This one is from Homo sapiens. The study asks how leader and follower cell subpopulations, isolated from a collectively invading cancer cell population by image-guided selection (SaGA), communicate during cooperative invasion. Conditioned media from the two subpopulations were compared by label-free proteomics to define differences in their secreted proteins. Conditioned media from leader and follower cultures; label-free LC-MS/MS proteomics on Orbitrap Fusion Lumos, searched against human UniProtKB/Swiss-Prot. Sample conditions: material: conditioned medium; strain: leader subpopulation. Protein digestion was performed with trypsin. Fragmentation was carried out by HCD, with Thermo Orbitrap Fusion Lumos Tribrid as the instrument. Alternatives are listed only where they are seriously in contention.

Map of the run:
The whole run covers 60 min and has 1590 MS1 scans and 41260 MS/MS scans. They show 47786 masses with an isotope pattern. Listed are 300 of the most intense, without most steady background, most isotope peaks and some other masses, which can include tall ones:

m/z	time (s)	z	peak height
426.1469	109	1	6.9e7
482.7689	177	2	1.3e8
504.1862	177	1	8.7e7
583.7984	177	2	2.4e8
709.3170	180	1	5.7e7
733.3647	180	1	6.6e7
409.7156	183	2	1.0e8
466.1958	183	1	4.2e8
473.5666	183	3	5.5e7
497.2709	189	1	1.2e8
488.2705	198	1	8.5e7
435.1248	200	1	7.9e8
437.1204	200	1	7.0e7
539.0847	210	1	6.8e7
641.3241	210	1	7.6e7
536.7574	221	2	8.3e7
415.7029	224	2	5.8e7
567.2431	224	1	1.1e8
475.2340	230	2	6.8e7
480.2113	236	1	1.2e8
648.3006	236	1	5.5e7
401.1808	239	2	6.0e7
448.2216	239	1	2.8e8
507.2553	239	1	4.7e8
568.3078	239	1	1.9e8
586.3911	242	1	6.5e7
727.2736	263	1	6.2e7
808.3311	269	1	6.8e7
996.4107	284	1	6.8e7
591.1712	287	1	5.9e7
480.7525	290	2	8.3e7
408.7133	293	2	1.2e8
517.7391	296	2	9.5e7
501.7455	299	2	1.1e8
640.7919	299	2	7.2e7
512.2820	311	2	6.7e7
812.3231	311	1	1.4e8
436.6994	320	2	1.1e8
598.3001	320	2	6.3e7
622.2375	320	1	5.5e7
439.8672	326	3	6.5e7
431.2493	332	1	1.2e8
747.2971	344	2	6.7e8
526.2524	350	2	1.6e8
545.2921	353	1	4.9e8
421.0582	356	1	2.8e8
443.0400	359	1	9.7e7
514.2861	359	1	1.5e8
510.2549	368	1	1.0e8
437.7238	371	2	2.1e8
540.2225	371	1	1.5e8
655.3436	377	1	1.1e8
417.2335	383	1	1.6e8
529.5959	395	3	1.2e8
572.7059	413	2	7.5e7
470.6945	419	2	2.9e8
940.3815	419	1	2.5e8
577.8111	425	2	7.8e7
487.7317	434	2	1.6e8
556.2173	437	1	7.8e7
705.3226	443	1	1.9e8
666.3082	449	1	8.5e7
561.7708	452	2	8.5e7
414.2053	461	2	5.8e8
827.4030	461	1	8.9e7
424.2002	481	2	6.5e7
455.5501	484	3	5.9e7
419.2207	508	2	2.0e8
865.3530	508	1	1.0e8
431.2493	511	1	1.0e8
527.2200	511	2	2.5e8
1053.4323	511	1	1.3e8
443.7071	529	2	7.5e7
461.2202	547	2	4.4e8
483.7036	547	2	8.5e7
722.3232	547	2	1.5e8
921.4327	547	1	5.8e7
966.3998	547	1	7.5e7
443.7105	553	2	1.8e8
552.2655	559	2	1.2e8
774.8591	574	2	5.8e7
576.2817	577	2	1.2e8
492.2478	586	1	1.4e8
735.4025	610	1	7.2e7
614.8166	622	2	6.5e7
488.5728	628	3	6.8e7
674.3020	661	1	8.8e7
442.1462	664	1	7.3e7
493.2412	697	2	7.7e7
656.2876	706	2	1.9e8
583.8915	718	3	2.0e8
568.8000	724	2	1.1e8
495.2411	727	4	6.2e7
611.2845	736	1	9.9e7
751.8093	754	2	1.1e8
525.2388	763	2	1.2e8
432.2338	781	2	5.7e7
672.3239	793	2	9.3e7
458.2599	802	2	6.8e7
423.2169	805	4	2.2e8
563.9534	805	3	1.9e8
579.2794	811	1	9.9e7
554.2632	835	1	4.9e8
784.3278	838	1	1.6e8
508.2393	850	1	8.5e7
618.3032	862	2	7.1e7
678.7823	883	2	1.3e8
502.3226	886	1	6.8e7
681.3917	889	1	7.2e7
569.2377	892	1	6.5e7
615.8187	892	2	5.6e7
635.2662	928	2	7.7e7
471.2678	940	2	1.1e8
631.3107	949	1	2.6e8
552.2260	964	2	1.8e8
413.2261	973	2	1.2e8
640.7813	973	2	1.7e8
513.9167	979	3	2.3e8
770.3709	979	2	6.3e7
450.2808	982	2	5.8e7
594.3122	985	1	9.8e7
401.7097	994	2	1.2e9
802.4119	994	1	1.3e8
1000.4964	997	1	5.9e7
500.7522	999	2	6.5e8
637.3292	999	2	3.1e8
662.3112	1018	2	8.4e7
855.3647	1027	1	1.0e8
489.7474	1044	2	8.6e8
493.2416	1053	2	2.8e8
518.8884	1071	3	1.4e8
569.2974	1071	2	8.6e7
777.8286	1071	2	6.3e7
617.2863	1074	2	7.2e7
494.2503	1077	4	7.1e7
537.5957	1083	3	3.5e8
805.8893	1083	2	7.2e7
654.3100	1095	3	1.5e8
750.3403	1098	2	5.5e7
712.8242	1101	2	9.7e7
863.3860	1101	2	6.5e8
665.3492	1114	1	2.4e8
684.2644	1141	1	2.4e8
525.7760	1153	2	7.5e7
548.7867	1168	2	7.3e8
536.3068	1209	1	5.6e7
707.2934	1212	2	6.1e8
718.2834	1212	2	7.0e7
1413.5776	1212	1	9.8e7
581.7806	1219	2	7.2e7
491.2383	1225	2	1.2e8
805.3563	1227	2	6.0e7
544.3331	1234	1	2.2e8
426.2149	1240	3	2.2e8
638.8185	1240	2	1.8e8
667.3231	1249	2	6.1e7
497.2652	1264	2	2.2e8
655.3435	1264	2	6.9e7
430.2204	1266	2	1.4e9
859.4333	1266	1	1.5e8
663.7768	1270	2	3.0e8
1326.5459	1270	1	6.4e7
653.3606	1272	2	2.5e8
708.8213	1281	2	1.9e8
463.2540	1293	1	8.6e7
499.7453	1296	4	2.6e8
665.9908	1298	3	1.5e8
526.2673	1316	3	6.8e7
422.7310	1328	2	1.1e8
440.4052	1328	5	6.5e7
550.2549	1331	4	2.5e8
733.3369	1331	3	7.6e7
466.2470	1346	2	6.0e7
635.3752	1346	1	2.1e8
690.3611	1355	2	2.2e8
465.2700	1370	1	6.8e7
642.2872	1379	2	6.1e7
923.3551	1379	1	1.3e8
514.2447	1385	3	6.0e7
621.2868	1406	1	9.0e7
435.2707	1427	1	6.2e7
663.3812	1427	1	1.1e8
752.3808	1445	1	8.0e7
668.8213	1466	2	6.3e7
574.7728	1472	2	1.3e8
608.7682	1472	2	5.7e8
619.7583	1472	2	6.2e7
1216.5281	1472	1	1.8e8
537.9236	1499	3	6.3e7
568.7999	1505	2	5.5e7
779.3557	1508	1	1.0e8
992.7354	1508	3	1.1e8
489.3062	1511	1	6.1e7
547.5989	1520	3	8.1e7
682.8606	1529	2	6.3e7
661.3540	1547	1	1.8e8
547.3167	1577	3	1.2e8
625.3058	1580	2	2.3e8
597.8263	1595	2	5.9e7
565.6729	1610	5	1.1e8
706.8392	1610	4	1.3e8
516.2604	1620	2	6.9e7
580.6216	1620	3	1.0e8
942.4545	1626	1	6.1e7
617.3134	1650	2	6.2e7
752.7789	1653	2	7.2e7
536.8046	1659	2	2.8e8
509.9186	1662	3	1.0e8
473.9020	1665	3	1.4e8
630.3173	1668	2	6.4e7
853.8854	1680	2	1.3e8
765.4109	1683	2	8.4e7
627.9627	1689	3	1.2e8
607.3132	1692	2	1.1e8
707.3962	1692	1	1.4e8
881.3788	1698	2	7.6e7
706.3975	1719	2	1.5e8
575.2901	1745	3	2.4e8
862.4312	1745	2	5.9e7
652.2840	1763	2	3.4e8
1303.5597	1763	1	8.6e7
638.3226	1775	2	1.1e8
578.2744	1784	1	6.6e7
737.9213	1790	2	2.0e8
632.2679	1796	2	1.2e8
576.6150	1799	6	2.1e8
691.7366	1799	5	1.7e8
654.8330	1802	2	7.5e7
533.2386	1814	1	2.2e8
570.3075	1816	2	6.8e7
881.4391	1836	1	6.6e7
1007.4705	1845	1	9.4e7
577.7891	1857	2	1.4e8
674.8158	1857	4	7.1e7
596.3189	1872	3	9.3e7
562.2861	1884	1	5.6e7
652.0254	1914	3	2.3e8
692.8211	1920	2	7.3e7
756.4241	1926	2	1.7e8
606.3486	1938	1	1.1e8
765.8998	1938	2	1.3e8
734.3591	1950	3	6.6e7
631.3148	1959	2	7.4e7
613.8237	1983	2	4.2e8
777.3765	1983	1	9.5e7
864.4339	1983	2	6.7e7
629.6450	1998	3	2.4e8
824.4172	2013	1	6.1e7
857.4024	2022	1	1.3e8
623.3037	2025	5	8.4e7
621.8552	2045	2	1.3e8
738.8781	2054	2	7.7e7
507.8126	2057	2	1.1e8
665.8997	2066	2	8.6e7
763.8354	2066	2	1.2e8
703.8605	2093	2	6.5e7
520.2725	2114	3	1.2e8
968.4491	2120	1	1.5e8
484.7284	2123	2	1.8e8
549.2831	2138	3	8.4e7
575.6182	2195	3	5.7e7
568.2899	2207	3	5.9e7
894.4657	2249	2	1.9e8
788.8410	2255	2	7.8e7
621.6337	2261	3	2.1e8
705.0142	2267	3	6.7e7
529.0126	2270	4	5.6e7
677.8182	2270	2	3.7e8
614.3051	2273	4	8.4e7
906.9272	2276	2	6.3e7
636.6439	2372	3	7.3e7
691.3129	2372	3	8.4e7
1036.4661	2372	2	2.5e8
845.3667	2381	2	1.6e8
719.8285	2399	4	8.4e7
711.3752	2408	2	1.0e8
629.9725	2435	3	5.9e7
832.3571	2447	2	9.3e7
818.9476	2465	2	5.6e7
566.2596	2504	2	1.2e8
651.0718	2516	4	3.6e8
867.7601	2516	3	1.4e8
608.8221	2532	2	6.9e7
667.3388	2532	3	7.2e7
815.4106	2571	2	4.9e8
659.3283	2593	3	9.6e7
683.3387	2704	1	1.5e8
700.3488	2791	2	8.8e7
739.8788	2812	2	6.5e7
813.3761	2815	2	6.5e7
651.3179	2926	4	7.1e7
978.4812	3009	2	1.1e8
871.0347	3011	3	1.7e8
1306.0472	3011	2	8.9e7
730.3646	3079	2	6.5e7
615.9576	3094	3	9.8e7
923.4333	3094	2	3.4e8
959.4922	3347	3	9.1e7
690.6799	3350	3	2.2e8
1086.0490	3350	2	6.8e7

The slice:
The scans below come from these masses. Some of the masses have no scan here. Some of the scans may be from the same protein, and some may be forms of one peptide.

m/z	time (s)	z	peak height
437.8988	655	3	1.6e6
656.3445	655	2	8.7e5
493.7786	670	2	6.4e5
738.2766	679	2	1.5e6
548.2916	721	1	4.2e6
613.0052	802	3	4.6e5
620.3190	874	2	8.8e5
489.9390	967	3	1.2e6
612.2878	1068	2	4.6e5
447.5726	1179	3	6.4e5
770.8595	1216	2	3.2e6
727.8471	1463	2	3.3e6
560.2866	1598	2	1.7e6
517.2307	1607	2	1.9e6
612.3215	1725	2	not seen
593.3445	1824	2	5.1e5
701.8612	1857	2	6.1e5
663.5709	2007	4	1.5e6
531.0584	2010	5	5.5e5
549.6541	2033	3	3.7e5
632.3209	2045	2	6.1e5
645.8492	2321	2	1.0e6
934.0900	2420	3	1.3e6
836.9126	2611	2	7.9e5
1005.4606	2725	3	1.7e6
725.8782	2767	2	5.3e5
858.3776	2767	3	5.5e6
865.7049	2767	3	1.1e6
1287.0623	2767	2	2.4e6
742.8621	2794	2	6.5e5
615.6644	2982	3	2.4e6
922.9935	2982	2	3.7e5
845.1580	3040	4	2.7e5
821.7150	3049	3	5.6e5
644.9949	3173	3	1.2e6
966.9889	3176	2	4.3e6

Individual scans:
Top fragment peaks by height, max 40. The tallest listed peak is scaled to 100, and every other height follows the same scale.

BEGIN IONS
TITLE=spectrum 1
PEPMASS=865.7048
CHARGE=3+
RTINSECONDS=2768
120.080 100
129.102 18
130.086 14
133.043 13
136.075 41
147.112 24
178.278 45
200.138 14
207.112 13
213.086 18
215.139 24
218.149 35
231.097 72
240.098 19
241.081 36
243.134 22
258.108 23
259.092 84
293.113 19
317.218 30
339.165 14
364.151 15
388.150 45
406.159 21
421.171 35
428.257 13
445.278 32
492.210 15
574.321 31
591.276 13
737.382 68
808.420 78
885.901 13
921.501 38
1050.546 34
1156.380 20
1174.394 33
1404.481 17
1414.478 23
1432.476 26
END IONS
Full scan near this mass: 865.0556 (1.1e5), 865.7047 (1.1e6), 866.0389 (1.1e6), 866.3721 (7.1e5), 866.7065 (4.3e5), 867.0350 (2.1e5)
Candidate peptides:
- EEFASTC(cam)PDDEEIELAYEQVAK + a sodium ion in place of a proton (+21.982 Da) (site open) [90%]
Peaks accounted for:
| m/z | ion |
|---|---|
| 120.080 | imm F |
| 129.102 | y1-H2O |
| 130.086 | y1-NH3 |
| 133.043 | imm C(cam) |
| 136.075 | imm Y |
| 147.112 | y1 |
| 200.138 | y2-H2O |
| 213.086 | int(PD) |
| 215.139 | int(EI-CO) |
| 218.149 | y2 |
| 231.097 | a2 |
| 240.098 | int(EQ-H2O) |
| 241.081 | b2-H2O |
| 243.134 | int(EI) |
| 258.108 | int(EQ) |
| 259.092 | b2 |
| 293.113 | int(YE) |
| 317.218 | y3 |
| 364.151 | int(AYE) |
| 388.150 | b3-H2O |
| 406.159 | b3 |
| 421.171 | int(YEQ) |
| 445.278 | y4 |
| 492.210 | int(AYEQ) |
| 574.321 | y5 |
| 737.382 | y6 |
| 808.420 | y7 |
| 885.901 | y15++ |
| 921.501 | y8 |
| 1050.546 | y9 |
| 1156.380 | b10-H2O |
| 1174.394 | b10 |
| 1404.481 | a12 |
| 1414.478 | b12-H2O |
| 1432.476 | b12 |

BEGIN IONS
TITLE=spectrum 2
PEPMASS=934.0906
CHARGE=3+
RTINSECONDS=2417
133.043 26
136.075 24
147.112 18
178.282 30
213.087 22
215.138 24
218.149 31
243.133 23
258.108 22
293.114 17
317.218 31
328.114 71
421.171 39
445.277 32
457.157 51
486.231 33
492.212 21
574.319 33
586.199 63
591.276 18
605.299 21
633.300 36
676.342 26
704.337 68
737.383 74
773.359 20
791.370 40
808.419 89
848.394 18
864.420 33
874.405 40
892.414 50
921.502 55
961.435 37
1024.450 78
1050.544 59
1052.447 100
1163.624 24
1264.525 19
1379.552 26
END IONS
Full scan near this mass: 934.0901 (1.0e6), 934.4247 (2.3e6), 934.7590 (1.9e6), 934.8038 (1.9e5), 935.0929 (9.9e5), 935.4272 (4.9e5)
Against scan 1, this peptide measures about 205.16 Da heavier. Recurring here: scan 1's y2, y3, y4, y5, y6, y7, y8 and y9. Shifted by that mass: that scan's b10 to 1379.552 (b12 here).
Candidate peptides:
- AREEFASTC(cam)PDDEEIELAYEQVAK [99%]
Peaks accounted for:
| m/z | ion |
|---|---|
| 133.043 | imm C(cam) |
| 136.075 | imm Y |
| 147.112 | y1 |
| 213.087 | int(PD) |
| 215.138 | int(EI-CO) |
| 218.149 | y2 |
| 243.133 | int(EI) |
| 258.108 | int(EQ) |
| 293.114 | int(YE) |
| 317.218 | y3 |
| 328.114 | int(PDD) |
| 421.171 | int(YEQ) |
| 445.277 | y4 |
| 457.157 | int(PDDE) |
| 486.231 | b4 |
| 492.212 | int(AYEQ) |
| 574.319 | y5 |
| 586.199 | int(PDDEE) |
| 605.299 | a5 |
| 633.300 | b5 |
| 676.342 | a6 |
| 704.337 | b6 |
| 737.383 | y6 |
| 773.359 | b7-H2O |
| 791.370 | b7 |
| 808.419 | y7 |
| 864.420 | a8 |
| 874.405 | b8-H2O |
| 892.414 | b8 |
| 921.502 | y8 |
| 1024.450 | a9 |
| 1050.544 | y9 |
| 1052.447 | b9 |
| 1163.624 | y10 |
| 1264.525 | b11 |
| 1379.552 | b12 |

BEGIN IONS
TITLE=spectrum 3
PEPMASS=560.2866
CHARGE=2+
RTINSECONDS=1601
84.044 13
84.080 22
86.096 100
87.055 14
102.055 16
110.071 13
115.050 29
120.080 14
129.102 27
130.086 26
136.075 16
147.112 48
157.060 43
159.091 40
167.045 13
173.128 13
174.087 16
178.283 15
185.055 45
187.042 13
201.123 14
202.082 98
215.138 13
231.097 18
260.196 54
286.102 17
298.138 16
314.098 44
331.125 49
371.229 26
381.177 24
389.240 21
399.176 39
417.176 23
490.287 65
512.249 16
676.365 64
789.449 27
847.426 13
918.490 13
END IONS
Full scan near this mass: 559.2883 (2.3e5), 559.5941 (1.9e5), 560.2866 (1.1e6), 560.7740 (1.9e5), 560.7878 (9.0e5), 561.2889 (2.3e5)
Candidate peptides:
- SNELWTEIK [99%]
Peaks accounted for:
| m/z | ion |
|---|---|
| 84.044 | imm E-H2O |
| 84.080 | imm K-NH3 |
| 86.096 | imm L/I |
| 87.055 | imm N |
| 102.055 | imm E |
| 129.102 | y1-H2O |
| 130.086 | y1-NH3 |
| 147.112 | y1 |
| 159.091 | imm W |
| 174.087 | a2 |
| 185.055 | b2-NH3 |
| 202.082 | b2 |
| 231.097 | int(TE) |
| 260.196 | y2 |
| 314.098 | b3-NH3 |
| 331.125 | b3 |
| 371.229 | y3-H2O |
| 389.240 | y3 |
| 417.176 | int(WTE) |
| 490.287 | y4 |
| 676.365 | y5 |
| 789.449 | y6 |
| 918.490 | y7 |

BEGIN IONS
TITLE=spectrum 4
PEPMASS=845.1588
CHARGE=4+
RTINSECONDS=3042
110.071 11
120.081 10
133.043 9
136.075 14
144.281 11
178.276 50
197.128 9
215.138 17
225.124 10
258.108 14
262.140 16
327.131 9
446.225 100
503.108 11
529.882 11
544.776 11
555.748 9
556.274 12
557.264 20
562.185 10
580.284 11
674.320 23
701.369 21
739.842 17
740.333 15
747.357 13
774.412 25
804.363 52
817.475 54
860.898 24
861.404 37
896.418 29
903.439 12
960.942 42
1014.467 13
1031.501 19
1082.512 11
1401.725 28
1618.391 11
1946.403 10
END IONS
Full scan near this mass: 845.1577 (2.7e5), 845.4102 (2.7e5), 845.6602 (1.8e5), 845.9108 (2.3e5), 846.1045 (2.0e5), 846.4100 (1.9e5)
Candidate peptides:
- PLHTLM(ox)HGQGVC(cam)MELAEIEAIQESLQPSDK [85%]
- P(ox)LHTLMHGQGVC(cam)MELAEIEAIQESLQPSDK [5%]
Peaks accounted for, assuming the first:
| m/z | ion |
|---|---|
| 110.071 | imm H |
| 133.043 | imm C(cam) |
| 197.128 | int(TL-H2O) |
| 215.138 | int(TL) |
| 258.108 | int(QE) |
| 262.140 | y2 |
| 446.225 | y4 |
| 544.776 | b10++ |
| 556.274 | y5-H2O |
| 557.264 | y5-NH3 |
| 674.320 | b12++ |
| 739.842 | b13++ |
| 774.412 | y7 |
| 804.363 | b14++ |
| 860.898 | b15++ |
| 861.404 | b15++ iso1 |
| 896.418 | b16++ |
| 903.439 | b8 |
| 960.942 | b17++ |
| 1014.467 | b9-NH3 |
| 1031.501 | b9 |

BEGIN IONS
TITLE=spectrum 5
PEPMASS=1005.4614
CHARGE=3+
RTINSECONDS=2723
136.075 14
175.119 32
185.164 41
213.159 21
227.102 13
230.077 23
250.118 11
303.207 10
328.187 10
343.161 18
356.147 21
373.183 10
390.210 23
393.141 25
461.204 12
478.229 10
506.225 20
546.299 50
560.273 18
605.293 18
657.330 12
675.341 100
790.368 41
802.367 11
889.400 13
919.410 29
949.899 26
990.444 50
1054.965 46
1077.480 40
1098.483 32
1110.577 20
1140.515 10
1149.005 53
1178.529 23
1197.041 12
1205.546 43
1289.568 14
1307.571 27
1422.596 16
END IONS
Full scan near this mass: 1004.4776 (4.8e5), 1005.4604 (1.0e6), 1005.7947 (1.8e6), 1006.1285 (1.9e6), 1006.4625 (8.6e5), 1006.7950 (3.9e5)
Candidate peptides:
- VLDNYLTSPLPEEVDETSAEDEGVSQR and a sodium ion in place of a proton (+21.982 Da), position not fixed by the fragments [90%]
Peaks accounted for:
| m/z | ion |
|---|---|
| 136.075 | imm Y |
| 175.119 | y1 |
| 185.164 | a2 |
| 213.159 | b2 |
| 230.077 | int(DN) |
| 328.187 | b3 |
| 343.161 | int(LDN) |
| 373.183 | y3-NH3 |
| 390.210 | y3 |
| 393.141 | int(DNY) |
| 506.225 | int(LDNY) |
| 546.299 | y5 |
| 605.293 | b5 |
| 657.330 | y6-H2O |
| 675.341 | y6 |
| 790.368 | y7 |
| 919.410 | y8 |
| 949.899 | y17++ |
| 990.444 | y9 |
| 1054.965 | y19++ |
| 1077.480 | y10 |
| 1098.483 | y20++ |
| 1149.005 | y21++ |
| 1178.529 | y11 |
| 1197.041 | y22-NH3++ |
| 1205.546 | y22++ |
| 1289.568 | y12-H2O |
| 1307.571 | y12 |
| 1422.596 | y13 |

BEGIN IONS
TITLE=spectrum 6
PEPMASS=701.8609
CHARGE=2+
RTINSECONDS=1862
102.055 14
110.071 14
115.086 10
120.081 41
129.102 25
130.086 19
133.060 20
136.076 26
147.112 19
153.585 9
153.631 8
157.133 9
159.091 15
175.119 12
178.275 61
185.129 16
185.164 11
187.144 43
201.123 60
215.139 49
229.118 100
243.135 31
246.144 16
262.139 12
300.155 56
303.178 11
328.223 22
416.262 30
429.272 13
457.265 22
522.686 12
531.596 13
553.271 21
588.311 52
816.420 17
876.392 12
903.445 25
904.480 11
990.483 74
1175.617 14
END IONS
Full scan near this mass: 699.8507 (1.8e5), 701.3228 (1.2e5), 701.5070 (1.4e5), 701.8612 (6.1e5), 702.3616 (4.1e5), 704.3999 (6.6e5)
Candidate peptides:
- VEALSSLDGDLAGR [99%]
Peaks accounted for:
| m/z | ion |
|---|---|
| 102.055 | imm E |
| 157.133 | int(AL-CO) |
| 175.119 | y1 |
| 185.129 | int(AL) |
| 201.123 | a2 |
| 229.118 | b2 |
| 300.155 | b3 |
| 303.178 | y3 |
| 416.262 | y4 |
| 588.311 | y6 |
| 816.420 | y8 |
| 903.445 | y9 |
| 990.483 | y10 |

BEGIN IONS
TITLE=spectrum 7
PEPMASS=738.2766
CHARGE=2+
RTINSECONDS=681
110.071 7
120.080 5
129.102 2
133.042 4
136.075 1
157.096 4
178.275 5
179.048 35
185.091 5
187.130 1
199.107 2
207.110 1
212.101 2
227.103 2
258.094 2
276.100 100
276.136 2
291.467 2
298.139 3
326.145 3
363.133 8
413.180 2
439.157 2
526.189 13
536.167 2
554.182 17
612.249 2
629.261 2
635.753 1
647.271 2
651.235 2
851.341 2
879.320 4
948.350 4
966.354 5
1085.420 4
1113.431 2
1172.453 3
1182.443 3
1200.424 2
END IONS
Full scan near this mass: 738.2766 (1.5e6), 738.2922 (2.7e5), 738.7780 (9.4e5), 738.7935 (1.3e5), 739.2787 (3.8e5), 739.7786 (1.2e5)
Candidate peptides:
- DEGDHPNNSFSPC(cam) [95%]
Peaks accounted for:
| m/z | ion |
|---|---|
| 110.071 | imm H |
| 120.080 | imm F |
| 133.042 | imm C(cam) |
| 157.096 | int(SP-CO) |
| 179.048 | y1 |
| 185.091 | int(SP) |
| 212.101 | int(PN) |
| 276.100 | y2 |
| 326.145 | int(PNN) |
| 363.133 | y3 |
| 413.180 | int(PNNS) |
| 439.157 | int(EGDH) |
| 526.189 | a5 |
| 536.167 | b5-H2O |
| 554.182 | b5 |
| 651.235 | b6 |
| 879.320 | b8 |
| 948.350 | b9-H2O |
| 966.354 | b9 |
| 1182.443 | b11-H2O |

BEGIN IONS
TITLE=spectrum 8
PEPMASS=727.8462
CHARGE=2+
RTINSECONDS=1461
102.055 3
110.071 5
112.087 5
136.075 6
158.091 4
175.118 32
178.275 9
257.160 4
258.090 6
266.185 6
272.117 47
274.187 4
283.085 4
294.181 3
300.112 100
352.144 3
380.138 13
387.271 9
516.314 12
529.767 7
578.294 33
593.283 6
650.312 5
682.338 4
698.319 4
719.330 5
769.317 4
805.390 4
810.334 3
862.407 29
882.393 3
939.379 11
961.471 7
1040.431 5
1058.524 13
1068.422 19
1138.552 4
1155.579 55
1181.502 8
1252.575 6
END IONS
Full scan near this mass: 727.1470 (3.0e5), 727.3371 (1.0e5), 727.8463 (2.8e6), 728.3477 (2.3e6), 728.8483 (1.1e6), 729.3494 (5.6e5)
Candidate peptides:
- C(pyrocam)RPPVGC(cam)EELVR [75%]
- other [25%]
Peaks accounted for:
| m/z | ion |
|---|---|
| 102.055 | imm E |
| 112.087 | imm R-NH3 |
| 158.091 | y1-NH3 |
| 175.118 | y1 |
| 257.160 | y2-NH3 |
| 272.117 | a2 |
| 274.187 | y2 |
| 283.085 | b2-NH3 |
| 294.181 | int(PPV) |
| 300.112 | b2 |
| 380.138 | b3-NH3 |
| 387.271 | y3 |
| 516.314 | y4 |
| 529.767 | y9++ |
| 578.294 | y10++ |
| 593.283 | b5 |
| 650.312 | b6 |
| 719.330 | prec-NH3++ |
| 805.390 | y6 |
| 810.334 | b7 |
| 862.407 | y7 |
| 939.379 | b8 |
| 961.471 | y8 |
| 1040.431 | a9 |
| 1058.524 | y9 |
| 1068.422 | b9 |
| 1138.552 | y10-NH3 |
| 1155.579 | y10 |
| 1181.502 | b10 |

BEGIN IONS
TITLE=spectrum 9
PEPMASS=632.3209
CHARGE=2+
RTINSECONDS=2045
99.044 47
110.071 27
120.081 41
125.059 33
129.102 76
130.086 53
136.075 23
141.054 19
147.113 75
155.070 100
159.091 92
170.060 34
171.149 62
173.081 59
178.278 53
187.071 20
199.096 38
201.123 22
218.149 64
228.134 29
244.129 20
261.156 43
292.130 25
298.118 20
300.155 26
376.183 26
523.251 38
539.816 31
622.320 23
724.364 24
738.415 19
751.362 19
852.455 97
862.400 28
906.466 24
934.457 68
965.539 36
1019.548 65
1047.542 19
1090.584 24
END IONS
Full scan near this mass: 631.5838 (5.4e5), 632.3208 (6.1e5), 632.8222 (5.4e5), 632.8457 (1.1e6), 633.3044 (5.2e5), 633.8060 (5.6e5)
Candidate peptides:
- VVWQEVFDNK [99%]
Peaks accounted for:
| m/z | ion |
|---|---|
| 120.081 | imm F |
| 129.102 | y1-H2O |
| 130.086 | y1-NH3 |
| 147.113 | y1 |
| 159.091 | imm W |
| 171.149 | a2 |
| 244.129 | y2-NH3 |
| 261.156 | y2 |
| 376.183 | y3 |
| 523.251 | y4 |
| 622.320 | y5 |
| 724.364 | b6-NH3 |
| 751.362 | y6 |
| 862.400 | y7-NH3 |

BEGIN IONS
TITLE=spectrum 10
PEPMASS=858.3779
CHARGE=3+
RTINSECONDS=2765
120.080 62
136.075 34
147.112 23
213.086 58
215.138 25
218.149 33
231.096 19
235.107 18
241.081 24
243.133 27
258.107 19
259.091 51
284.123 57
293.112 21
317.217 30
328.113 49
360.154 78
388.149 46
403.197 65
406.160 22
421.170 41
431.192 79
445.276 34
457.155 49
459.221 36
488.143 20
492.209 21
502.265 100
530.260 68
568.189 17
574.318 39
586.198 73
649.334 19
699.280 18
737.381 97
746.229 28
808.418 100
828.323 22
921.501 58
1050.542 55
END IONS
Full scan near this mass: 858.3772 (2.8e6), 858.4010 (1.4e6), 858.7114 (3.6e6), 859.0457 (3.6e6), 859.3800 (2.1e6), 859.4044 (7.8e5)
Relative to scan 1, the neutral mass is about 21.98 Da lighter. The peaks in common include that scan's y2, y3, y4, y5, y6, y7, y8 and y9.
Candidate peptides:
- EEFASTC(cam)PDDEEIELAYEQVAK [99%]
Peaks accounted for:
| m/z | ion |
|---|---|
| 120.080 | imm F |
| 136.075 | imm Y |
| 147.112 | y1 |
| 213.086 | int(PD) |
| 215.138 | int(EI-CO) |
| 218.149 | y2 |
| 231.096 | a2 |
| 235.107 | int(AY) |
| 241.081 | b2-H2O |
| 243.133 | int(EI) |
| 258.107 | int(EQ) |
| 259.091 | b2 |
| 293.112 | int(YE) |
| 317.217 | y3 |
| 328.113 | int(PDD) |
| 388.149 | b3-H2O |
| 406.160 | b3 |
| 421.170 | int(YEQ) |
| 445.276 | y4 |
| 457.155 | int(PDDE) |
| 488.143 | int(C(cam)PDD) |
| 492.209 | int(AYEQ) |
| 574.318 | y5 |
| 586.198 | int(PDDEE) |
| 699.280 | int(PDDEEI) |
| 737.381 | y6 |
| 808.418 | y7 |
| 921.501 | y8 |
| 1050.542 | y9 |

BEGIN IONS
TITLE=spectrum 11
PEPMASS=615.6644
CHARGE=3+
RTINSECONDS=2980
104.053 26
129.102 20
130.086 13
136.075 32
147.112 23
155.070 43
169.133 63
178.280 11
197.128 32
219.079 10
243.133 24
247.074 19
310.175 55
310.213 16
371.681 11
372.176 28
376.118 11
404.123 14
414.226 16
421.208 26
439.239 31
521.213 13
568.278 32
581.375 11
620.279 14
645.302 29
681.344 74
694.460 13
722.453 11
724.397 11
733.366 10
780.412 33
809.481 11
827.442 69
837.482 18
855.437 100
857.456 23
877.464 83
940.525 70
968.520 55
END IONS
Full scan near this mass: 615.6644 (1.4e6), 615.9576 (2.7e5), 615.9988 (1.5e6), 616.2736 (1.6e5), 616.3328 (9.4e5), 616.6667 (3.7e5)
Candidate peptides:
- MDELRPLIPVLEEYK [99%]
Peaks accounted for:
| m/z | ion |
|---|---|
| 104.053 | imm M |
| 129.102 | y1-H2O |
| 130.086 | y1-NH3 |
| 136.075 | imm Y |
| 147.112 | y1 |
| 169.133 | int(PV-CO) |
| 197.128 | int(PV) |
| 219.079 | a2 |
| 243.133 | int(EL) |
| 247.074 | b2 |
| 310.175 | y2 |
| 310.213 | int(IPV) |
| 371.681 | b6++ |
| 372.176 | int(LEE) |
| 376.118 | b3 |
| 421.208 | y3-H2O |
| 439.239 | y7++ |
| 645.302 | b5 |
| 681.344 | y5 |
| 780.412 | y6 |
| 827.442 | a7 |
| 855.437 | b7 |
| 877.464 | y7 |
| 940.525 | a8 |
| 968.520 | b8 |

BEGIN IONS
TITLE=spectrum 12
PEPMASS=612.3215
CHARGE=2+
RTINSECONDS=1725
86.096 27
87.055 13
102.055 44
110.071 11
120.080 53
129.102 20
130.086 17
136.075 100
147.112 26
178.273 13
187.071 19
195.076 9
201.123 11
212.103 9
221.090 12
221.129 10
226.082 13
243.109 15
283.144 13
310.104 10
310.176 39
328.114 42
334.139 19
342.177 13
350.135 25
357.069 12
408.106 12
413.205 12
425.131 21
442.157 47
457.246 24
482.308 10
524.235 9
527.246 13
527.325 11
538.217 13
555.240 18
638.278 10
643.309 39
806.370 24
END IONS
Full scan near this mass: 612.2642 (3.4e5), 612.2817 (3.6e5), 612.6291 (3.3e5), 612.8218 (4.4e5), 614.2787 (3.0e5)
Candidate peptides:
- GGNEGIDVPIPR [60%]
- other [40%]
Peaks accounted for:
| m/z | ion |
|---|---|
| 86.096 | imm L/I |
| 87.055 | a2 |
| 102.055 | imm E |
| 482.308 | y4 |

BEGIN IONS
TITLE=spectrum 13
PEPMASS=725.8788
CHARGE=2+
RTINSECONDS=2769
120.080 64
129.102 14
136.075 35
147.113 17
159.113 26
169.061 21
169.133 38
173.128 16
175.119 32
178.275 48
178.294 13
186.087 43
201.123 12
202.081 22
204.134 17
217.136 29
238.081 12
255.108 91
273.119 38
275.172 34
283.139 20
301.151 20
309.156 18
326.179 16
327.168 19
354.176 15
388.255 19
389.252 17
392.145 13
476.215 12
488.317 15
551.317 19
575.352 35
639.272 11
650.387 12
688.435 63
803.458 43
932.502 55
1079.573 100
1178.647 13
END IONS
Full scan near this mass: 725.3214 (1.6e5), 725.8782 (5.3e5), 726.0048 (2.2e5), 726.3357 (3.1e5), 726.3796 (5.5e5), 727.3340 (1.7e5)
Candidate peptides:
- ANSVFEDLSVTLR [99%]
Peaks accounted for:
| m/z | ion |
|---|---|
| 120.080 | imm F |
| 169.061 | b2-NH3 |
| 173.128 | int(LS-CO) |
| 175.119 | y1 |
| 186.087 | b2 |
| 201.123 | int(LS) |
| 202.081 | int(NS) |
| 255.108 | b3-H2O |
| 273.119 | b3 |
| 283.139 | int(NSV-H2O) |
| 301.151 | int(NSV) |
| 354.176 | b4-H2O |
| 389.252 | y3 |
| 392.145 | int(FED) |
| 488.317 | y4 |
| 575.352 | y5 |
| 688.435 | y6 |
| 803.458 | y7 |
| 932.502 | y8 |
| 1079.573 | y9 |
| 1178.647 | y10 |
Apparently also in the isolation window: IM(ox)NGEADAMSLDGGFVYIAGK, charge 3, m/z 725.67; its peaks: y1 147.113, y2 204.134, y3 275.172, y4 388.255, y5 551.317, y6 650.387

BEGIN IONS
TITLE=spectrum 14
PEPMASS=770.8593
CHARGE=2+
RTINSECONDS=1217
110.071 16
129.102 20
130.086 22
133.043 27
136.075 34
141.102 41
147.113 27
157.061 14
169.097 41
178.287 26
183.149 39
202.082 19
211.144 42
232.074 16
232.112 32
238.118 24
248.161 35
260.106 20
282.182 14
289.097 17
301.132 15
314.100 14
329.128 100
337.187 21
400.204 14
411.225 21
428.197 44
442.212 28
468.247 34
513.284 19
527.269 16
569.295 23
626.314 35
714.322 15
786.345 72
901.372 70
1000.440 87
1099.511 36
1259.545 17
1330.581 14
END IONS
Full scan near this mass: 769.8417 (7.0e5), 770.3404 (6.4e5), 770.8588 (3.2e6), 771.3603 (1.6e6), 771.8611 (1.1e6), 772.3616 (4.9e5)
Candidate peptides:
- LPAC(cam)VVDC(cam)GTGYTK [99%]
Peaks accounted for:
| m/z | ion |
|---|---|
| 129.102 | y1-H2O |
| 130.086 | y1-NH3 |
| 133.043 | imm C(cam) |
| 136.075 | imm Y |
| 141.102 | int(PA-CO) |
| 147.113 | y1 |
| 169.097 | int(PA) |
| 183.149 | a2 |
| 211.144 | b2 |
| 232.074 | int(AC(cam)) |
| 232.112 | int(C(cam)V-CO) |
| 248.161 | y2 |
| 260.106 | int(C(cam)V) |
| 282.182 | b3 |
| 329.128 | int(PAC(cam)) |
| 411.225 | y3 |
| 428.197 | int(PAC(cam)V) |
| 442.212 | b4 |
| 468.247 | y4 |
| 527.269 | int(PAC(cam)VV) |
| 569.295 | y5 |
| 626.314 | y6 |
| 714.322 | y13++ |
| 786.345 | y7 |
| 901.372 | y8 |
| 1000.440 | y9 |
| 1099.511 | y10 |
| 1259.545 | y11 |
| 1330.581 | y12 |

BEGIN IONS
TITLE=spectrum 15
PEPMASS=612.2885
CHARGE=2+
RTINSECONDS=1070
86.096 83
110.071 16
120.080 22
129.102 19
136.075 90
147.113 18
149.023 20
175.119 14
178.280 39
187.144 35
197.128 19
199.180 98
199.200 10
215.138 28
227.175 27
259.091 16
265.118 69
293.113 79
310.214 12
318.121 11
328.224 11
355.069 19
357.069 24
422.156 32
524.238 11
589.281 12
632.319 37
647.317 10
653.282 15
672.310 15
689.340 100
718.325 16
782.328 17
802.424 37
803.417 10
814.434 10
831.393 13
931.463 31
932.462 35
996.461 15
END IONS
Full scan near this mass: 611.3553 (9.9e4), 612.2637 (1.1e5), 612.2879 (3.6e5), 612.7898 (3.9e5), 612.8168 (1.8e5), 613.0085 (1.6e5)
Candidate peptides:
- YEEIGPSIC(cam)R [99%]
Peaks accounted for:
| m/z | ion |
|---|---|
| 86.096 | imm L/I |
| 136.075 | imm Y |
| 175.119 | y1 |
| 259.091 | int(EE) |
| 265.118 | a2 |
| 293.113 | b2 |
| 318.121 | y2-NH3 |
| 422.156 | b3 |
| 632.319 | y5 |
| 672.310 | y6-NH3 |
| 689.340 | y6 |
| 802.424 | y7 |
| 931.463 | y8 |
| 932.462 | y8 iso1 |

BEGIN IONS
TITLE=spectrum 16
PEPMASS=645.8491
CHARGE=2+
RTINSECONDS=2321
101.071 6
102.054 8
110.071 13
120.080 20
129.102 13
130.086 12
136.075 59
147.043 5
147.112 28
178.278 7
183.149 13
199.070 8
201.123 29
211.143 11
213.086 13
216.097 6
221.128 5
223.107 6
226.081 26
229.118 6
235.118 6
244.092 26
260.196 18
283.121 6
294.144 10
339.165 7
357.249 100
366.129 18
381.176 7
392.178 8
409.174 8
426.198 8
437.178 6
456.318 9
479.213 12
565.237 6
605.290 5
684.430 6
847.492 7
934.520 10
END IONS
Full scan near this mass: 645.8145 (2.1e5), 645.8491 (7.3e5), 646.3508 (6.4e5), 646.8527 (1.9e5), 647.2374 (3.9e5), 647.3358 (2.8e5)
Candidate peptides:
- ENLSYDLVPLK [99%]
Peaks accounted for:
| m/z | ion |
|---|---|
| 102.054 | a1 |
| 129.102 | y1-H2O |
| 130.086 | y1-NH3 |
| 136.075 | imm Y |
| 147.112 | y1 |
| 183.149 | int(PL-CO) |
| 201.123 | int(LS) |
| 211.143 | int(PL) |
| 216.097 | a2 |
| 226.081 | b2-H2O |
| 229.118 | int(DL) |
| 244.092 | b2 |
| 260.196 | y2 |
| 339.165 | b3-H2O |
| 357.249 | y3 |
| 366.129 | int(SYD) |
| 392.178 | int(YDL) |
| 426.198 | b4-H2O |
| 456.318 | y4 |
| 479.213 | int(LSYD) |
| 684.430 | y6 |
| 847.492 | y7 |
| 934.520 | y8 |

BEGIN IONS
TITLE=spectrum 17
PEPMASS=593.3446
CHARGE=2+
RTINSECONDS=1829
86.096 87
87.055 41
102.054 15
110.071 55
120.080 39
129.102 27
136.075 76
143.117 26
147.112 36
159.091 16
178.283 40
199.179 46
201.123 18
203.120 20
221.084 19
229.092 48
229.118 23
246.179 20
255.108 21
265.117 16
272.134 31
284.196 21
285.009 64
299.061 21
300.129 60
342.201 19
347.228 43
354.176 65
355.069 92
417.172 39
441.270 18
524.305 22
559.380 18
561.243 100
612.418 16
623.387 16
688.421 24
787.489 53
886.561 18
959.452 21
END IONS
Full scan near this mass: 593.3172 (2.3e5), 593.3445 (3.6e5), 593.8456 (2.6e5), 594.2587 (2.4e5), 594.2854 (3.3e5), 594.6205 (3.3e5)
Candidate peptides:
- GGNAVVELVTVK [99%]
Peaks accounted for:
| m/z | ion |
|---|---|
| 86.096 | imm L/I |
| 87.055 | a2 |
| 102.054 | imm E |
| 129.102 | y1-H2O |
| 147.112 | y1 |
| 229.092 | b3 |
| 246.179 | y2 |
| 272.134 | a4 |
| 300.129 | b4 |
| 342.201 | int(VEL) |
| 347.228 | y3 |
| 441.270 | int(VVEL) |
| 559.380 | y5 |
| 688.421 | y6 |
| 787.489 | y7 |
| 886.561 | y8 |

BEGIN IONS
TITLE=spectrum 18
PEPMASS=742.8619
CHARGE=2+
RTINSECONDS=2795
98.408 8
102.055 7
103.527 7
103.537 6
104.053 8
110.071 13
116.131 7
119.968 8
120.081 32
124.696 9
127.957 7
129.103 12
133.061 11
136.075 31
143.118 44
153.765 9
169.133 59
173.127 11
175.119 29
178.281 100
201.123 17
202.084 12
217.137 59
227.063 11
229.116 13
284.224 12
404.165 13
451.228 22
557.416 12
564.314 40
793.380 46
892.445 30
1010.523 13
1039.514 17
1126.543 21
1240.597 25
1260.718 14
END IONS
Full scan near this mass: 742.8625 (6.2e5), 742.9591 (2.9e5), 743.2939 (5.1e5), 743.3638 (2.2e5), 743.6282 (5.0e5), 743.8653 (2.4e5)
Candidate peptides:
- IMNSFVNDIFER [99%]
Peaks accounted for:
| m/z | ion |
|---|---|
| 102.055 | imm E |
| 104.053 | imm M |
| 120.081 | imm F |
| 175.119 | y1 |
| 201.123 | int(DI-CO) |
| 202.084 | int(NS) |
| 217.137 | a2 |
| 229.116 | int(DI) |
| 451.228 | y3 |
| 564.314 | y4 |
| 793.380 | y6 |
| 892.445 | y7 |
| 1039.514 | y8 |
| 1126.543 | y9 |
| 1240.597 | y10 |

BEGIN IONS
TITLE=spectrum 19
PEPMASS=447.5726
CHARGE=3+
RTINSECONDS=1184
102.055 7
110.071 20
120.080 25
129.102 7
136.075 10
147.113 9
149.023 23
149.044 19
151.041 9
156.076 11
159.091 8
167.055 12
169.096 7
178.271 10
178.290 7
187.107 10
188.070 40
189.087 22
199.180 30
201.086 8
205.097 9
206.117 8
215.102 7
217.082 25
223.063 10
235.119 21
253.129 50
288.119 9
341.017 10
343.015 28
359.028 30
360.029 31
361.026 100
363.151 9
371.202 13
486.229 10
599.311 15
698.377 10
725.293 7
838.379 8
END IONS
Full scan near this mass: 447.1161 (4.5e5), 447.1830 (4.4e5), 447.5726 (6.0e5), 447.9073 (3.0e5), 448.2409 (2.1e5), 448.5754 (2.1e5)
Candidate peptides:
- LLSEAEVLDHSK [90%]
Peaks accounted for:
| m/z | ion |
|---|---|
| 102.055 | imm E |
| 110.071 | imm H |
| 129.102 | y1-H2O |
| 147.113 | y1 |
| 199.180 | a2 |
| 371.202 | y3 |
| 486.229 | y4 |
| 599.311 | y5 |
| 698.377 | y6 |

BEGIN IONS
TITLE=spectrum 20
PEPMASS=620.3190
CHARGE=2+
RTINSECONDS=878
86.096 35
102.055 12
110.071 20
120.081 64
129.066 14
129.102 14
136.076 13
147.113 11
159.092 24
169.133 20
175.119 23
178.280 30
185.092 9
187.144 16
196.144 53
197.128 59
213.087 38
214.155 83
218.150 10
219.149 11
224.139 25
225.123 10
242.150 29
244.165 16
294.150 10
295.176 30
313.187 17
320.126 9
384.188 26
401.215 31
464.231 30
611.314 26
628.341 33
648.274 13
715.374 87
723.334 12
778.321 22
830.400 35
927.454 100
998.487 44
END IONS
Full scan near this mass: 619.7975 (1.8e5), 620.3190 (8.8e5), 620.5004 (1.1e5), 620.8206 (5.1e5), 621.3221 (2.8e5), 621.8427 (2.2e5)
Candidate peptides:
- QIAPDSGGLPER [99%]
Peaks accounted for:
| m/z | ion |
|---|---|
| 86.096 | imm L/I |
| 102.055 | imm E |
| 175.119 | y1 |
| 185.092 | int(PD-CO) |
| 213.087 | int(PD) |
| 214.155 | a2 |
| 224.139 | b2-H2O |
| 225.123 | b2-NH3 |
| 242.150 | b2 |
| 295.176 | b3-H2O |
| 313.187 | b3 |
| 384.188 | y3-NH3 |
| 401.215 | y3 |
| 464.231 | y9++ |
| 611.314 | prec-H2O++ |
| 628.341 | y6 |
| 715.374 | y7 |
| 830.400 | y8 |
| 927.454 | y9 |
| 998.487 | y10 |

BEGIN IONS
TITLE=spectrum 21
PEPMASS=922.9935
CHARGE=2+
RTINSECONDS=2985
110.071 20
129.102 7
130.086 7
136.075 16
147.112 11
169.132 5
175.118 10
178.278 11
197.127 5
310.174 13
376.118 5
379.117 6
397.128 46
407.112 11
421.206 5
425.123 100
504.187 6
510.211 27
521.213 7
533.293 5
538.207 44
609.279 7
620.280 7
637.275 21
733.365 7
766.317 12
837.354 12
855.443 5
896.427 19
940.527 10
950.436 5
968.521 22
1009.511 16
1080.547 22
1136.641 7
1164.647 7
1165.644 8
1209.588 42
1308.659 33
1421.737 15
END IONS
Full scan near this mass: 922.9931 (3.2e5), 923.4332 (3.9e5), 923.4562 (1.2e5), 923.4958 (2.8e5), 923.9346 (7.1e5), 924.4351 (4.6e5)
Same neutral mass as scan 11, at another charge and at about the same time. The peaks in common include that scan's b3, b7, b8, y1 and y2.
Candidate peptides:
- MDELRPLIPVLEEYK [90%]
Peaks accounted for:
| m/z | ion |
|---|---|
| 129.102 | y1-H2O |
| 130.086 | y1-NH3 |
| 136.075 | imm Y |
| 147.112 | y1 |
| 310.174 | y2 |
| 376.118 | b3 |
| 421.206 | y3-H2O |
| 533.293 | b9++ |
| 855.443 | b7 |
| 940.527 | a8 |
| 968.521 | b8 |
| 1164.647 | b10 |
| 1165.644 | b10 iso1 |

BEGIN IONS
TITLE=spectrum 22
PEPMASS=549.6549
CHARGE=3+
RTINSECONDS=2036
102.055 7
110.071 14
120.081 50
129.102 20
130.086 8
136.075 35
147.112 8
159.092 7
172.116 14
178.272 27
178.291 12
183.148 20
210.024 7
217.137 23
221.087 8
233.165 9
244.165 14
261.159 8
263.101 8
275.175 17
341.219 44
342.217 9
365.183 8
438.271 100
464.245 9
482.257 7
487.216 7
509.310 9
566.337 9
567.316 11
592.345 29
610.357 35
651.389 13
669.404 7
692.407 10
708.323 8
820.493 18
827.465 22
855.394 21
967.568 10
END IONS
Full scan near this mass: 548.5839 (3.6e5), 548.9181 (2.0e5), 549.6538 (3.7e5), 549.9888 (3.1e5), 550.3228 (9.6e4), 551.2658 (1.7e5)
Candidate peptides:
- KPPSVTPIFLEPPPK [99%]
Peaks accounted for:
| m/z | ion |
|---|---|
| 102.055 | imm E |
| 120.081 | imm F |
| 129.102 | y1-H2O |
| 130.086 | y1-NH3 |
| 147.112 | y1 |
| 233.165 | int(IF-CO) |
| 244.165 | y2 |
| 261.159 | int(IF) |
| 341.219 | y3 |
| 438.271 | y4 |
| 509.310 | b5 |
| 567.316 | y5 |
| 592.345 | b6-H2O |
| 610.357 | b6 |
| 820.493 | b8 |
| 827.465 | y7 |
| 967.568 | b9 |

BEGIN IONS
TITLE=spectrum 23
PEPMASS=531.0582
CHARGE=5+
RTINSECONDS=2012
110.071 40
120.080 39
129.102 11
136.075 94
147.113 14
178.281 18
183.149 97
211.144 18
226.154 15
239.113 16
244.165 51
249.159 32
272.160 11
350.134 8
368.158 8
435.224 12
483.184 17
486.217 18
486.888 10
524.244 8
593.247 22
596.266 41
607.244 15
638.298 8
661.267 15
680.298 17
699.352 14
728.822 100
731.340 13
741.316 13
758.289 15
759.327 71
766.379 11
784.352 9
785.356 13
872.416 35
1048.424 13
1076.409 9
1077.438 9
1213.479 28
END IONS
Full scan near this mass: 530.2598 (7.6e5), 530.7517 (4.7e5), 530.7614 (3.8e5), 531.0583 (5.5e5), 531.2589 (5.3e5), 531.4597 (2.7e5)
Candidate peptides:
- THEDLYIIPIPNC(cam)DRN(deam)GNFHPK [90%]
Peaks accounted for:
| m/z | ion |
|---|---|
| 110.071 | imm H |
| 120.080 | imm F |
| 129.102 | y1-H2O |
| 136.075 | imm Y |
| 147.113 | y1 |
| 183.149 | int(IP-CO) |
| 211.144 | int(IP) |
| 226.154 | y2-H2O |
| 239.113 | b2 |
| 244.165 | y2 |
| 368.158 | b3 |
| 483.184 | b4 |
| 486.217 | y12+++ |
| 596.266 | b5 |
| 680.298 | y11++ |
| 699.352 | y6 |
| 728.822 | y12++ |
| 731.340 | a6 |
| 741.316 | b6-H2O |
| 758.289 | int(PNC(cam)DRN(deam)) |
| 759.327 | b6 |
| 785.356 | y13++ |
| 872.416 | b7 |

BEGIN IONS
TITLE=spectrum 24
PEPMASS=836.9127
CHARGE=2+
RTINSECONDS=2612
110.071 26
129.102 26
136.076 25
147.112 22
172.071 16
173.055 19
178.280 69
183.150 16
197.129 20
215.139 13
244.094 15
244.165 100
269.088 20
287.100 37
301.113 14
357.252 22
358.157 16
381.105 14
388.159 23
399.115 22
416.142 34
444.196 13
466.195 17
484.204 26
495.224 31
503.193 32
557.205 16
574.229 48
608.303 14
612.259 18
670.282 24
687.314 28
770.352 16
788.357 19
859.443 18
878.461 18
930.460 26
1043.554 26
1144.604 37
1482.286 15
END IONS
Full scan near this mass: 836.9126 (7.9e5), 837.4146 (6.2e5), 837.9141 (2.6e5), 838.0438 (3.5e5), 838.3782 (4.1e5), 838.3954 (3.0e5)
Candidate peptides:
- DGNELTLADC(cam)NLLPK [99%]
Peaks accounted for:
| m/z | ion |
|---|---|
| 129.102 | y1-H2O |
| 147.112 | y1 |
| 173.055 | b2 |
| 244.165 | y2 |
| 269.088 | b3-H2O |
| 287.100 | b3 |
| 301.113 | int(GNE) |
| 357.252 | y3 |
| 399.115 | b4-NH3 |
| 416.142 | b4 |
| 503.193 | int(DC(cam)NL) |
| 612.259 | b6-H2O |
| 859.443 | y7 |
| 930.460 | y8 |
| 1043.554 | y9 |
| 1144.604 | y10 |

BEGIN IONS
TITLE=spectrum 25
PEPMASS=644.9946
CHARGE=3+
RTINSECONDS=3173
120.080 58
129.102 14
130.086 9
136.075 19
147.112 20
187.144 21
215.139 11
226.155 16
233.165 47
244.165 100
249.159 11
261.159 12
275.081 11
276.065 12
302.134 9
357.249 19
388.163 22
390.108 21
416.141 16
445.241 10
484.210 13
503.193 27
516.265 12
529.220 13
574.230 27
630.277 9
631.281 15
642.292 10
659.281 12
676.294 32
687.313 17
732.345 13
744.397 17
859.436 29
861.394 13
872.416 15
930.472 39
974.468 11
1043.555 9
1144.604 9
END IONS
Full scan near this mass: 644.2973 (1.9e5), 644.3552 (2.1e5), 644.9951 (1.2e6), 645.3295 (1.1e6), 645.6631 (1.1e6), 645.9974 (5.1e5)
Against scan 24, this peptide measures about 260.15 Da heavier. The peaks in common include scan 24's y1, y2, y3, y7, y8, y9 and y10. Shifted by that mass: scan 24's b4 to 676.294 (b6 here).
Candidate peptides:
- FLDGNELTLADC(cam)NLLPK [99%]
Peaks accounted for:
| m/z | ion |
|---|---|
| 120.080 | imm F |
| 129.102 | y1-H2O |
| 130.086 | y1-NH3 |
| 147.112 | y1 |
| 187.144 | int(LT-CO) |
| 215.139 | int(LT) |
| 226.155 | y2-H2O |
| 233.165 | a2 |
| 244.165 | y2 |
| 261.159 | b2 |
| 275.081 | int(C(cam)N) |
| 276.065 | int(DC(cam)) |
| 357.249 | y3 |
| 388.163 | int(C(cam)NL) |
| 390.108 | int(DC(cam)N) |
| 416.141 | int(DGNE) |
| 503.193 | int(DC(cam)NL) |
| 676.294 | b6 |
| 859.436 | y7 |
| 872.416 | b8-H2O |
| 930.472 | y8 |
| 1043.555 | y9 |
| 1144.604 | y10 |

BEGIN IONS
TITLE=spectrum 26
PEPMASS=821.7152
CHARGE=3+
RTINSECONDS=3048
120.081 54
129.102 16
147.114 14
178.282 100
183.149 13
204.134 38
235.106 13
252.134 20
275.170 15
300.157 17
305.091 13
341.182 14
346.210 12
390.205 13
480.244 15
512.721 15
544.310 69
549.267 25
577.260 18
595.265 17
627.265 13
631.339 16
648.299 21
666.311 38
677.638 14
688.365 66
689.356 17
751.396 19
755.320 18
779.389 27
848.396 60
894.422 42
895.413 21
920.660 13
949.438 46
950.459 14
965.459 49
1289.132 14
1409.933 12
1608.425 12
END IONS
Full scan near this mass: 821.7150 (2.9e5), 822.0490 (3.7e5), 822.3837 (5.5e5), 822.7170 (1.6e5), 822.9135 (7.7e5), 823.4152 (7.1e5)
Candidate peptides:
- PIGPDDAIDALSSDFTC(cam)GSPTAAGK [99%]
Peaks accounted for:
| m/z | ion |
|---|---|
| 120.081 | imm F |
| 129.102 | y1-H2O |
| 147.114 | y1 |
| 183.149 | a2 |
| 204.134 | y2 |
| 275.170 | y3 |
| 300.157 | int(DAI) |
| 305.091 | int(C(cam)GS) |
| 341.182 | int(PTAA) |
| 346.210 | y4 |
| 480.244 | b5 |
| 544.310 | y6 |
| 577.260 | b6-H2O |
| 595.265 | b6 |
| 627.265 | int(PDDAID) |
| 631.339 | y7 |
| 648.299 | b7-H2O |
| 666.311 | b7 |
| 688.365 | y8 |
| 751.396 | a8 |
| 779.389 | b8 |
| 848.396 | y9 |
| 894.422 | b9 |
| 949.438 | y10 |
| 965.459 | b10 |

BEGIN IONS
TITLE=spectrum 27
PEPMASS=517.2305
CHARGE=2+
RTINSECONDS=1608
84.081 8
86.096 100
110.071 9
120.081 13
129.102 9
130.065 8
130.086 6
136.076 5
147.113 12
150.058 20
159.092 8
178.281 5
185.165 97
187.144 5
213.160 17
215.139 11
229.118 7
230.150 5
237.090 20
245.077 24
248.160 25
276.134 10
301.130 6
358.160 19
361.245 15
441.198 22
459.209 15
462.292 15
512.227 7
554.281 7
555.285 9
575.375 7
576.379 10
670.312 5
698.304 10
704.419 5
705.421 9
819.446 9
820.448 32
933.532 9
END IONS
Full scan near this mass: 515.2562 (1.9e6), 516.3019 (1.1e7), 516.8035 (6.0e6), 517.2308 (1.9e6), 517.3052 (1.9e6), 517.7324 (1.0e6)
Candidate peptides:
- HYGPGWVSM [85%]
- other [15%]
Peaks accounted for:
| m/z | ion |
|---|---|
| 110.071 | imm H |
| 136.076 | imm Y |
| 150.058 | y1 |
| 159.092 | imm W |
| 237.090 | y2 |
| 301.130 | b2 |
| 512.227 | b5 |
| 670.312 | a6 |
| 698.304 | b6 |

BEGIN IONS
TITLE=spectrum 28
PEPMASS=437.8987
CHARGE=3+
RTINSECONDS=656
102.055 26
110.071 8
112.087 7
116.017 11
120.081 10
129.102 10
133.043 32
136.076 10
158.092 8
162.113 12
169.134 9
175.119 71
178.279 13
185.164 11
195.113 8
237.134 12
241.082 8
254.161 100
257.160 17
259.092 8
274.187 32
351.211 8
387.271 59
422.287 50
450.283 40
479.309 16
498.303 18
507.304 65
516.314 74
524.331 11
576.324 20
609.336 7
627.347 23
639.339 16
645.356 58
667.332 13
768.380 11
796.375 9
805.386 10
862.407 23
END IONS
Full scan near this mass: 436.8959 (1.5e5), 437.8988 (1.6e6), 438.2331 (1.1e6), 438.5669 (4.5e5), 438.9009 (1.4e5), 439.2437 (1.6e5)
Candidate peptides:
- RPPVGC(cam)EELVR [99%]
Peaks accounted for:
| m/z | ion |
|---|---|
| 102.055 | imm E |
| 112.087 | imm R-NH3 |
| 133.043 | imm C(cam) |
| 158.092 | y1-NH3 |
| 175.119 | y1 |
| 195.113 | int(PP) |
| 237.134 | b2-NH3 |
| 241.082 | int(EE-H2O) |
| 254.161 | b2 |
| 257.160 | y2-NH3 |
| 259.092 | int(EE) |
| 274.187 | y2 |
| 351.211 | b3 |
| 387.271 | y3 |
| 422.287 | a4 |
| 450.283 | b4 |
| 479.309 | a5 |
| 498.303 | y4-H2O |
| 507.304 | b5 |
| 516.314 | y4 |
| 627.347 | y5-H2O |
| 639.339 | a6 |
| 645.356 | y5 |
| 667.332 | b6 |
| 768.380 | a7 |
| 796.375 | b7 |
| 805.386 | y6 |
| 862.407 | y7 |

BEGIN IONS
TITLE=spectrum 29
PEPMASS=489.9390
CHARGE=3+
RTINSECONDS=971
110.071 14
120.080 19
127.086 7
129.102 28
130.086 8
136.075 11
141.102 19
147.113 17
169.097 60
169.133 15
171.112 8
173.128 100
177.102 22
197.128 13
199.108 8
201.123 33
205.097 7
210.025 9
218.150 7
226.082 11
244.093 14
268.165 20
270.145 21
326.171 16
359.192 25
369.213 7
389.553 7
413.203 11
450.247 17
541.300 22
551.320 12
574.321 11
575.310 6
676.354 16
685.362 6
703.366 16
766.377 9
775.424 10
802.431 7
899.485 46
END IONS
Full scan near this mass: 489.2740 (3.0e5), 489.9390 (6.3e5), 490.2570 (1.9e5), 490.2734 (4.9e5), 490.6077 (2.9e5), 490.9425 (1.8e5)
Candidate peptides:
- SLTPAVPVESKPDK [99%]
Peaks accounted for:
| m/z | ion |
|---|---|
| 129.102 | y1-H2O |
| 130.086 | y1-NH3 |
| 141.102 | int(PA-CO) |
| 147.113 | y1 |
| 169.097 | int(PA) |
| 169.133 | int(VP-CO) |
| 171.112 | int(AV) |
| 173.128 | a2 |
| 197.128 | int(VP) |
| 199.108 | int(TP) |
| 201.123 | b2 |
| 268.165 | int(PAV) |
| 270.145 | int(TPA) |
| 326.171 | int(PVE) |
| 359.192 | y3 |
| 369.213 | int(TPAV) |
| 389.553 | y11+++ |
| 413.203 | int(PVES) |
| 450.247 | y8++ |
| 541.300 | int(PVESK) |
| 551.320 | b6-H2O |
| 574.321 | y5 |
| 575.310 | y11-NH3++ |
| 685.362 | y6-H2O |
| 703.366 | y6 |
| 802.431 | y7 |
| 899.485 | y8 |

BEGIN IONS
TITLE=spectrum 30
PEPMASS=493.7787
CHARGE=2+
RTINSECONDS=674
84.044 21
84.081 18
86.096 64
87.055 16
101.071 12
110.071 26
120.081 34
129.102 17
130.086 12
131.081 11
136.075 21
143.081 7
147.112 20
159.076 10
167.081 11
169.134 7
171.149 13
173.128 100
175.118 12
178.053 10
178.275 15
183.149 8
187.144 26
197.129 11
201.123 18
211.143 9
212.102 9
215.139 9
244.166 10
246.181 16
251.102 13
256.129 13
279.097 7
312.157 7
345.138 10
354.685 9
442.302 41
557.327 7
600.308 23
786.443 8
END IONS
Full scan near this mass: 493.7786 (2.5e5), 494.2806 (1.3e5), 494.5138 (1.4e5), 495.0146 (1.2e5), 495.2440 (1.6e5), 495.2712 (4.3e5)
Candidate peptides:
- SLTQDPVVK [99%]
Peaks accounted for:
| m/z | ion |
|---|---|
| 84.044 | imm Q-NH3 |
| 84.081 | imm K-NH3 |
| 86.096 | imm L/I |
| 101.071 | imm Q |
| 129.102 | y1-H2O |
| 130.086 | y1-NH3 |
| 147.112 | y1 |
| 169.134 | int(PV-CO) |
| 173.128 | a2 |
| 187.144 | int(LT-CO) |
| 197.129 | int(PV) |
| 201.123 | b2 |
| 215.139 | int(LT) |
| 246.181 | y2 |
| 312.157 | int(DPV) |
| 345.138 | int(TQD) |
| 442.302 | y4 |
| 557.327 | y5 |

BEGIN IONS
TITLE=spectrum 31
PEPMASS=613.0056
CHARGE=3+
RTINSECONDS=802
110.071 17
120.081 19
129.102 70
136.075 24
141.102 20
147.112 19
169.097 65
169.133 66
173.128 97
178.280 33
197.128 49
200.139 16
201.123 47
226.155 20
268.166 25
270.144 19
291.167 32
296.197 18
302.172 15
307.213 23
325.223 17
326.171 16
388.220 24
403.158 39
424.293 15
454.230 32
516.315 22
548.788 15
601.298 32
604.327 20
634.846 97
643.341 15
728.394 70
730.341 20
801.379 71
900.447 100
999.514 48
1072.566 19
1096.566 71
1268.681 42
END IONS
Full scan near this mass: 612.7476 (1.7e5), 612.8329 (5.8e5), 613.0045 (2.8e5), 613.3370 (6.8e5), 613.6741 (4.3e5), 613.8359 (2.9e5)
Against scan 29, this peptide measures about 369.20 Da heavier. Shared peaks include scan 29's b2 and y1. Shifted by that mass, divided by the ion's charge: scan 29's y3 to 728.394 (y7 here), y6 to 1072.566 (y10 here), y8 to 1268.681 (y12 here), y8++ to 634.846 (y12++ here).
Candidate peptides:
- SLTPAVPVESKPDKPSGK [99%]
Peaks accounted for:
| m/z | ion |
|---|---|
| 129.102 | y1-H2O |
| 147.112 | y1 |
| 173.128 | a2 |
| 201.123 | b2 |
| 268.166 | int(PAV) |
| 270.144 | int(TPA) |
| 291.167 | y3 |
| 296.197 | int(VPV) |
| 302.172 | b3 |
| 326.171 | int(PVE) |
| 388.220 | y4 |
| 516.315 | y5 |
| 634.846 | y12++ |
| 728.394 | y7 |
| 1072.566 | y10 |
| 1268.681 | y12 |

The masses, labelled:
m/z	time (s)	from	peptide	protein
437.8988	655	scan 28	RPPVGC(cam)EELVR	IGFBP4
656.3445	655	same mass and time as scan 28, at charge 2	RPPVGC(cam)EELVR	IGFBP4
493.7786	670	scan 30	SLTQDPVVK	HSPA4L
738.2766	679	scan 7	DEGDHPNNSFSPC(cam)	IGFBP4
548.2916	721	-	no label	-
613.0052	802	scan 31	SLTPAVPVESKPDKPSGK	CAST
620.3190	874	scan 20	QIAPDSGGLPER	FUBP1
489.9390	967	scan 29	SLTPAVPVESKPDK	CAST
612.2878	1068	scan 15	YEEIGPSIC(cam)R	ACTR3
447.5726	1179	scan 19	LLSEAEVLDHSK	POMGNT1
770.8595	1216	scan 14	LPAC(cam)VVDC(cam)GTGYTK	ACTR3
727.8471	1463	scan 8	C(pyrocam)RPPVGC(cam)EELVR (uncertain)	IGFBP4, if the peptide is right
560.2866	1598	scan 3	SNELWTEIK	CSE1L
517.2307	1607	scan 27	HYGPGWVSM	PPIB
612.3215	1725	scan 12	GGNEGIDVPIPR (uncertain)	FUBP1, if the peptide is right
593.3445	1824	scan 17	GGNAVVELVTVK	ATP6AP2
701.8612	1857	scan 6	VEALSSLDGDLAGR	CKB
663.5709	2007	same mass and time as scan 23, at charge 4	THEDLYIIPIPNC(cam)DRN(deam)GNFHPK	IGFBP4
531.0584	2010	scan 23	THEDLYIIPIPNC(cam)DRN(deam)GNFHPK	IGFBP4
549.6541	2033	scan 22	KPPSVTPIFLEPPPK	POMGNT1
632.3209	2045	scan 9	VVWQEVFDNK	HEXA
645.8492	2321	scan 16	ENLSYDLVPLK	HSPH1
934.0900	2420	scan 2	AREEFASTC(cam)PDDEEIELAYEQVAK	CLIC1
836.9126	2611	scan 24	DGNELTLADC(cam)NLLPK	CLIC1
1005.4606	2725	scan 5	VLDNYLTSPLPEEVDETSAEDEGVSQR with a sodium ion in place of a proton (+21.982 Da); the site is not settled	CLIC1
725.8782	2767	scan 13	ANSVFEDLSVTLR	ATP6AP2
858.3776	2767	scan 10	EEFASTC(cam)PDDEEIELAYEQVAK	CLIC1
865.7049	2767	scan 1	EEFASTC(cam)PDDEEIELAYEQVAK with a sodium ion in place of a proton (+21.982 Da) (unlocalised)	CLIC1
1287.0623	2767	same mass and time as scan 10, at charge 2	EEFASTC(cam)PDDEEIELAYEQVAK	CLIC1
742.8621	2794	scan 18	IMNSFVNDIFER	H2BC5 (or a close relative)
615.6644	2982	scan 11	MDELRPLIPVLEEYK	OLFM1
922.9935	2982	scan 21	MDELRPLIPVLEEYK	OLFM1
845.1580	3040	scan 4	PLHTLM(ox)HGQGVC(cam)MELAEIEAIQESLQPSDK (site uncertain)	IGFBP4
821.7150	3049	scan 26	PIGPDDAIDALSSDFTC(cam)GSPTAAGK	CAST
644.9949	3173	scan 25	FLDGNELTLADC(cam)NLLPK	CLIC1
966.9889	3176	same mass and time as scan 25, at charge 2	FLDGNELTLADC(cam)NLLPK	CLIC1

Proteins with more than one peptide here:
- Scans 1, 2, 5, 10, 24 and 25: 5 peptides of Chloride intracellular channel protein 1 (CLIC1, O00299). These scans cover residues 139-165, 167-183 and 215-238 of its 241 residues.
- Scans 4, 7, 23 and 28: 4 peptides of Insulin-like growth factor-binding protein 4 (IGFBP4, P22692). These scans cover residues 39-49, 89-131 and 192-213 of its 258 residues. Scan 8 may belong here too.
- Scans 13 and 17: 2 peptides of Renin receptor (ATP6AP2, O75787). These scans cover residues 140-152 and 256-267 of its 350 residues.
- Scans 14 and 15: 2 peptides of Actin-related protein 3 (ACTR3, P61158). These scans cover residues 5-18 and 400-409 of its 418 residues.
- Scans 19 and 22: 2 peptides of Protein O-linked-mannose beta-1,2-N-acetylglucosaminyltransferase 1 (POMGNT1, Q8WZA1). These scans cover residues 548-559 and 635-649 of its 660 residues.
- Scans 26, 29 and 31: 3 peptides of Calpastatin (CAST, P20810). These scans cover residues 133-150 and 225-249 of its 708 residues.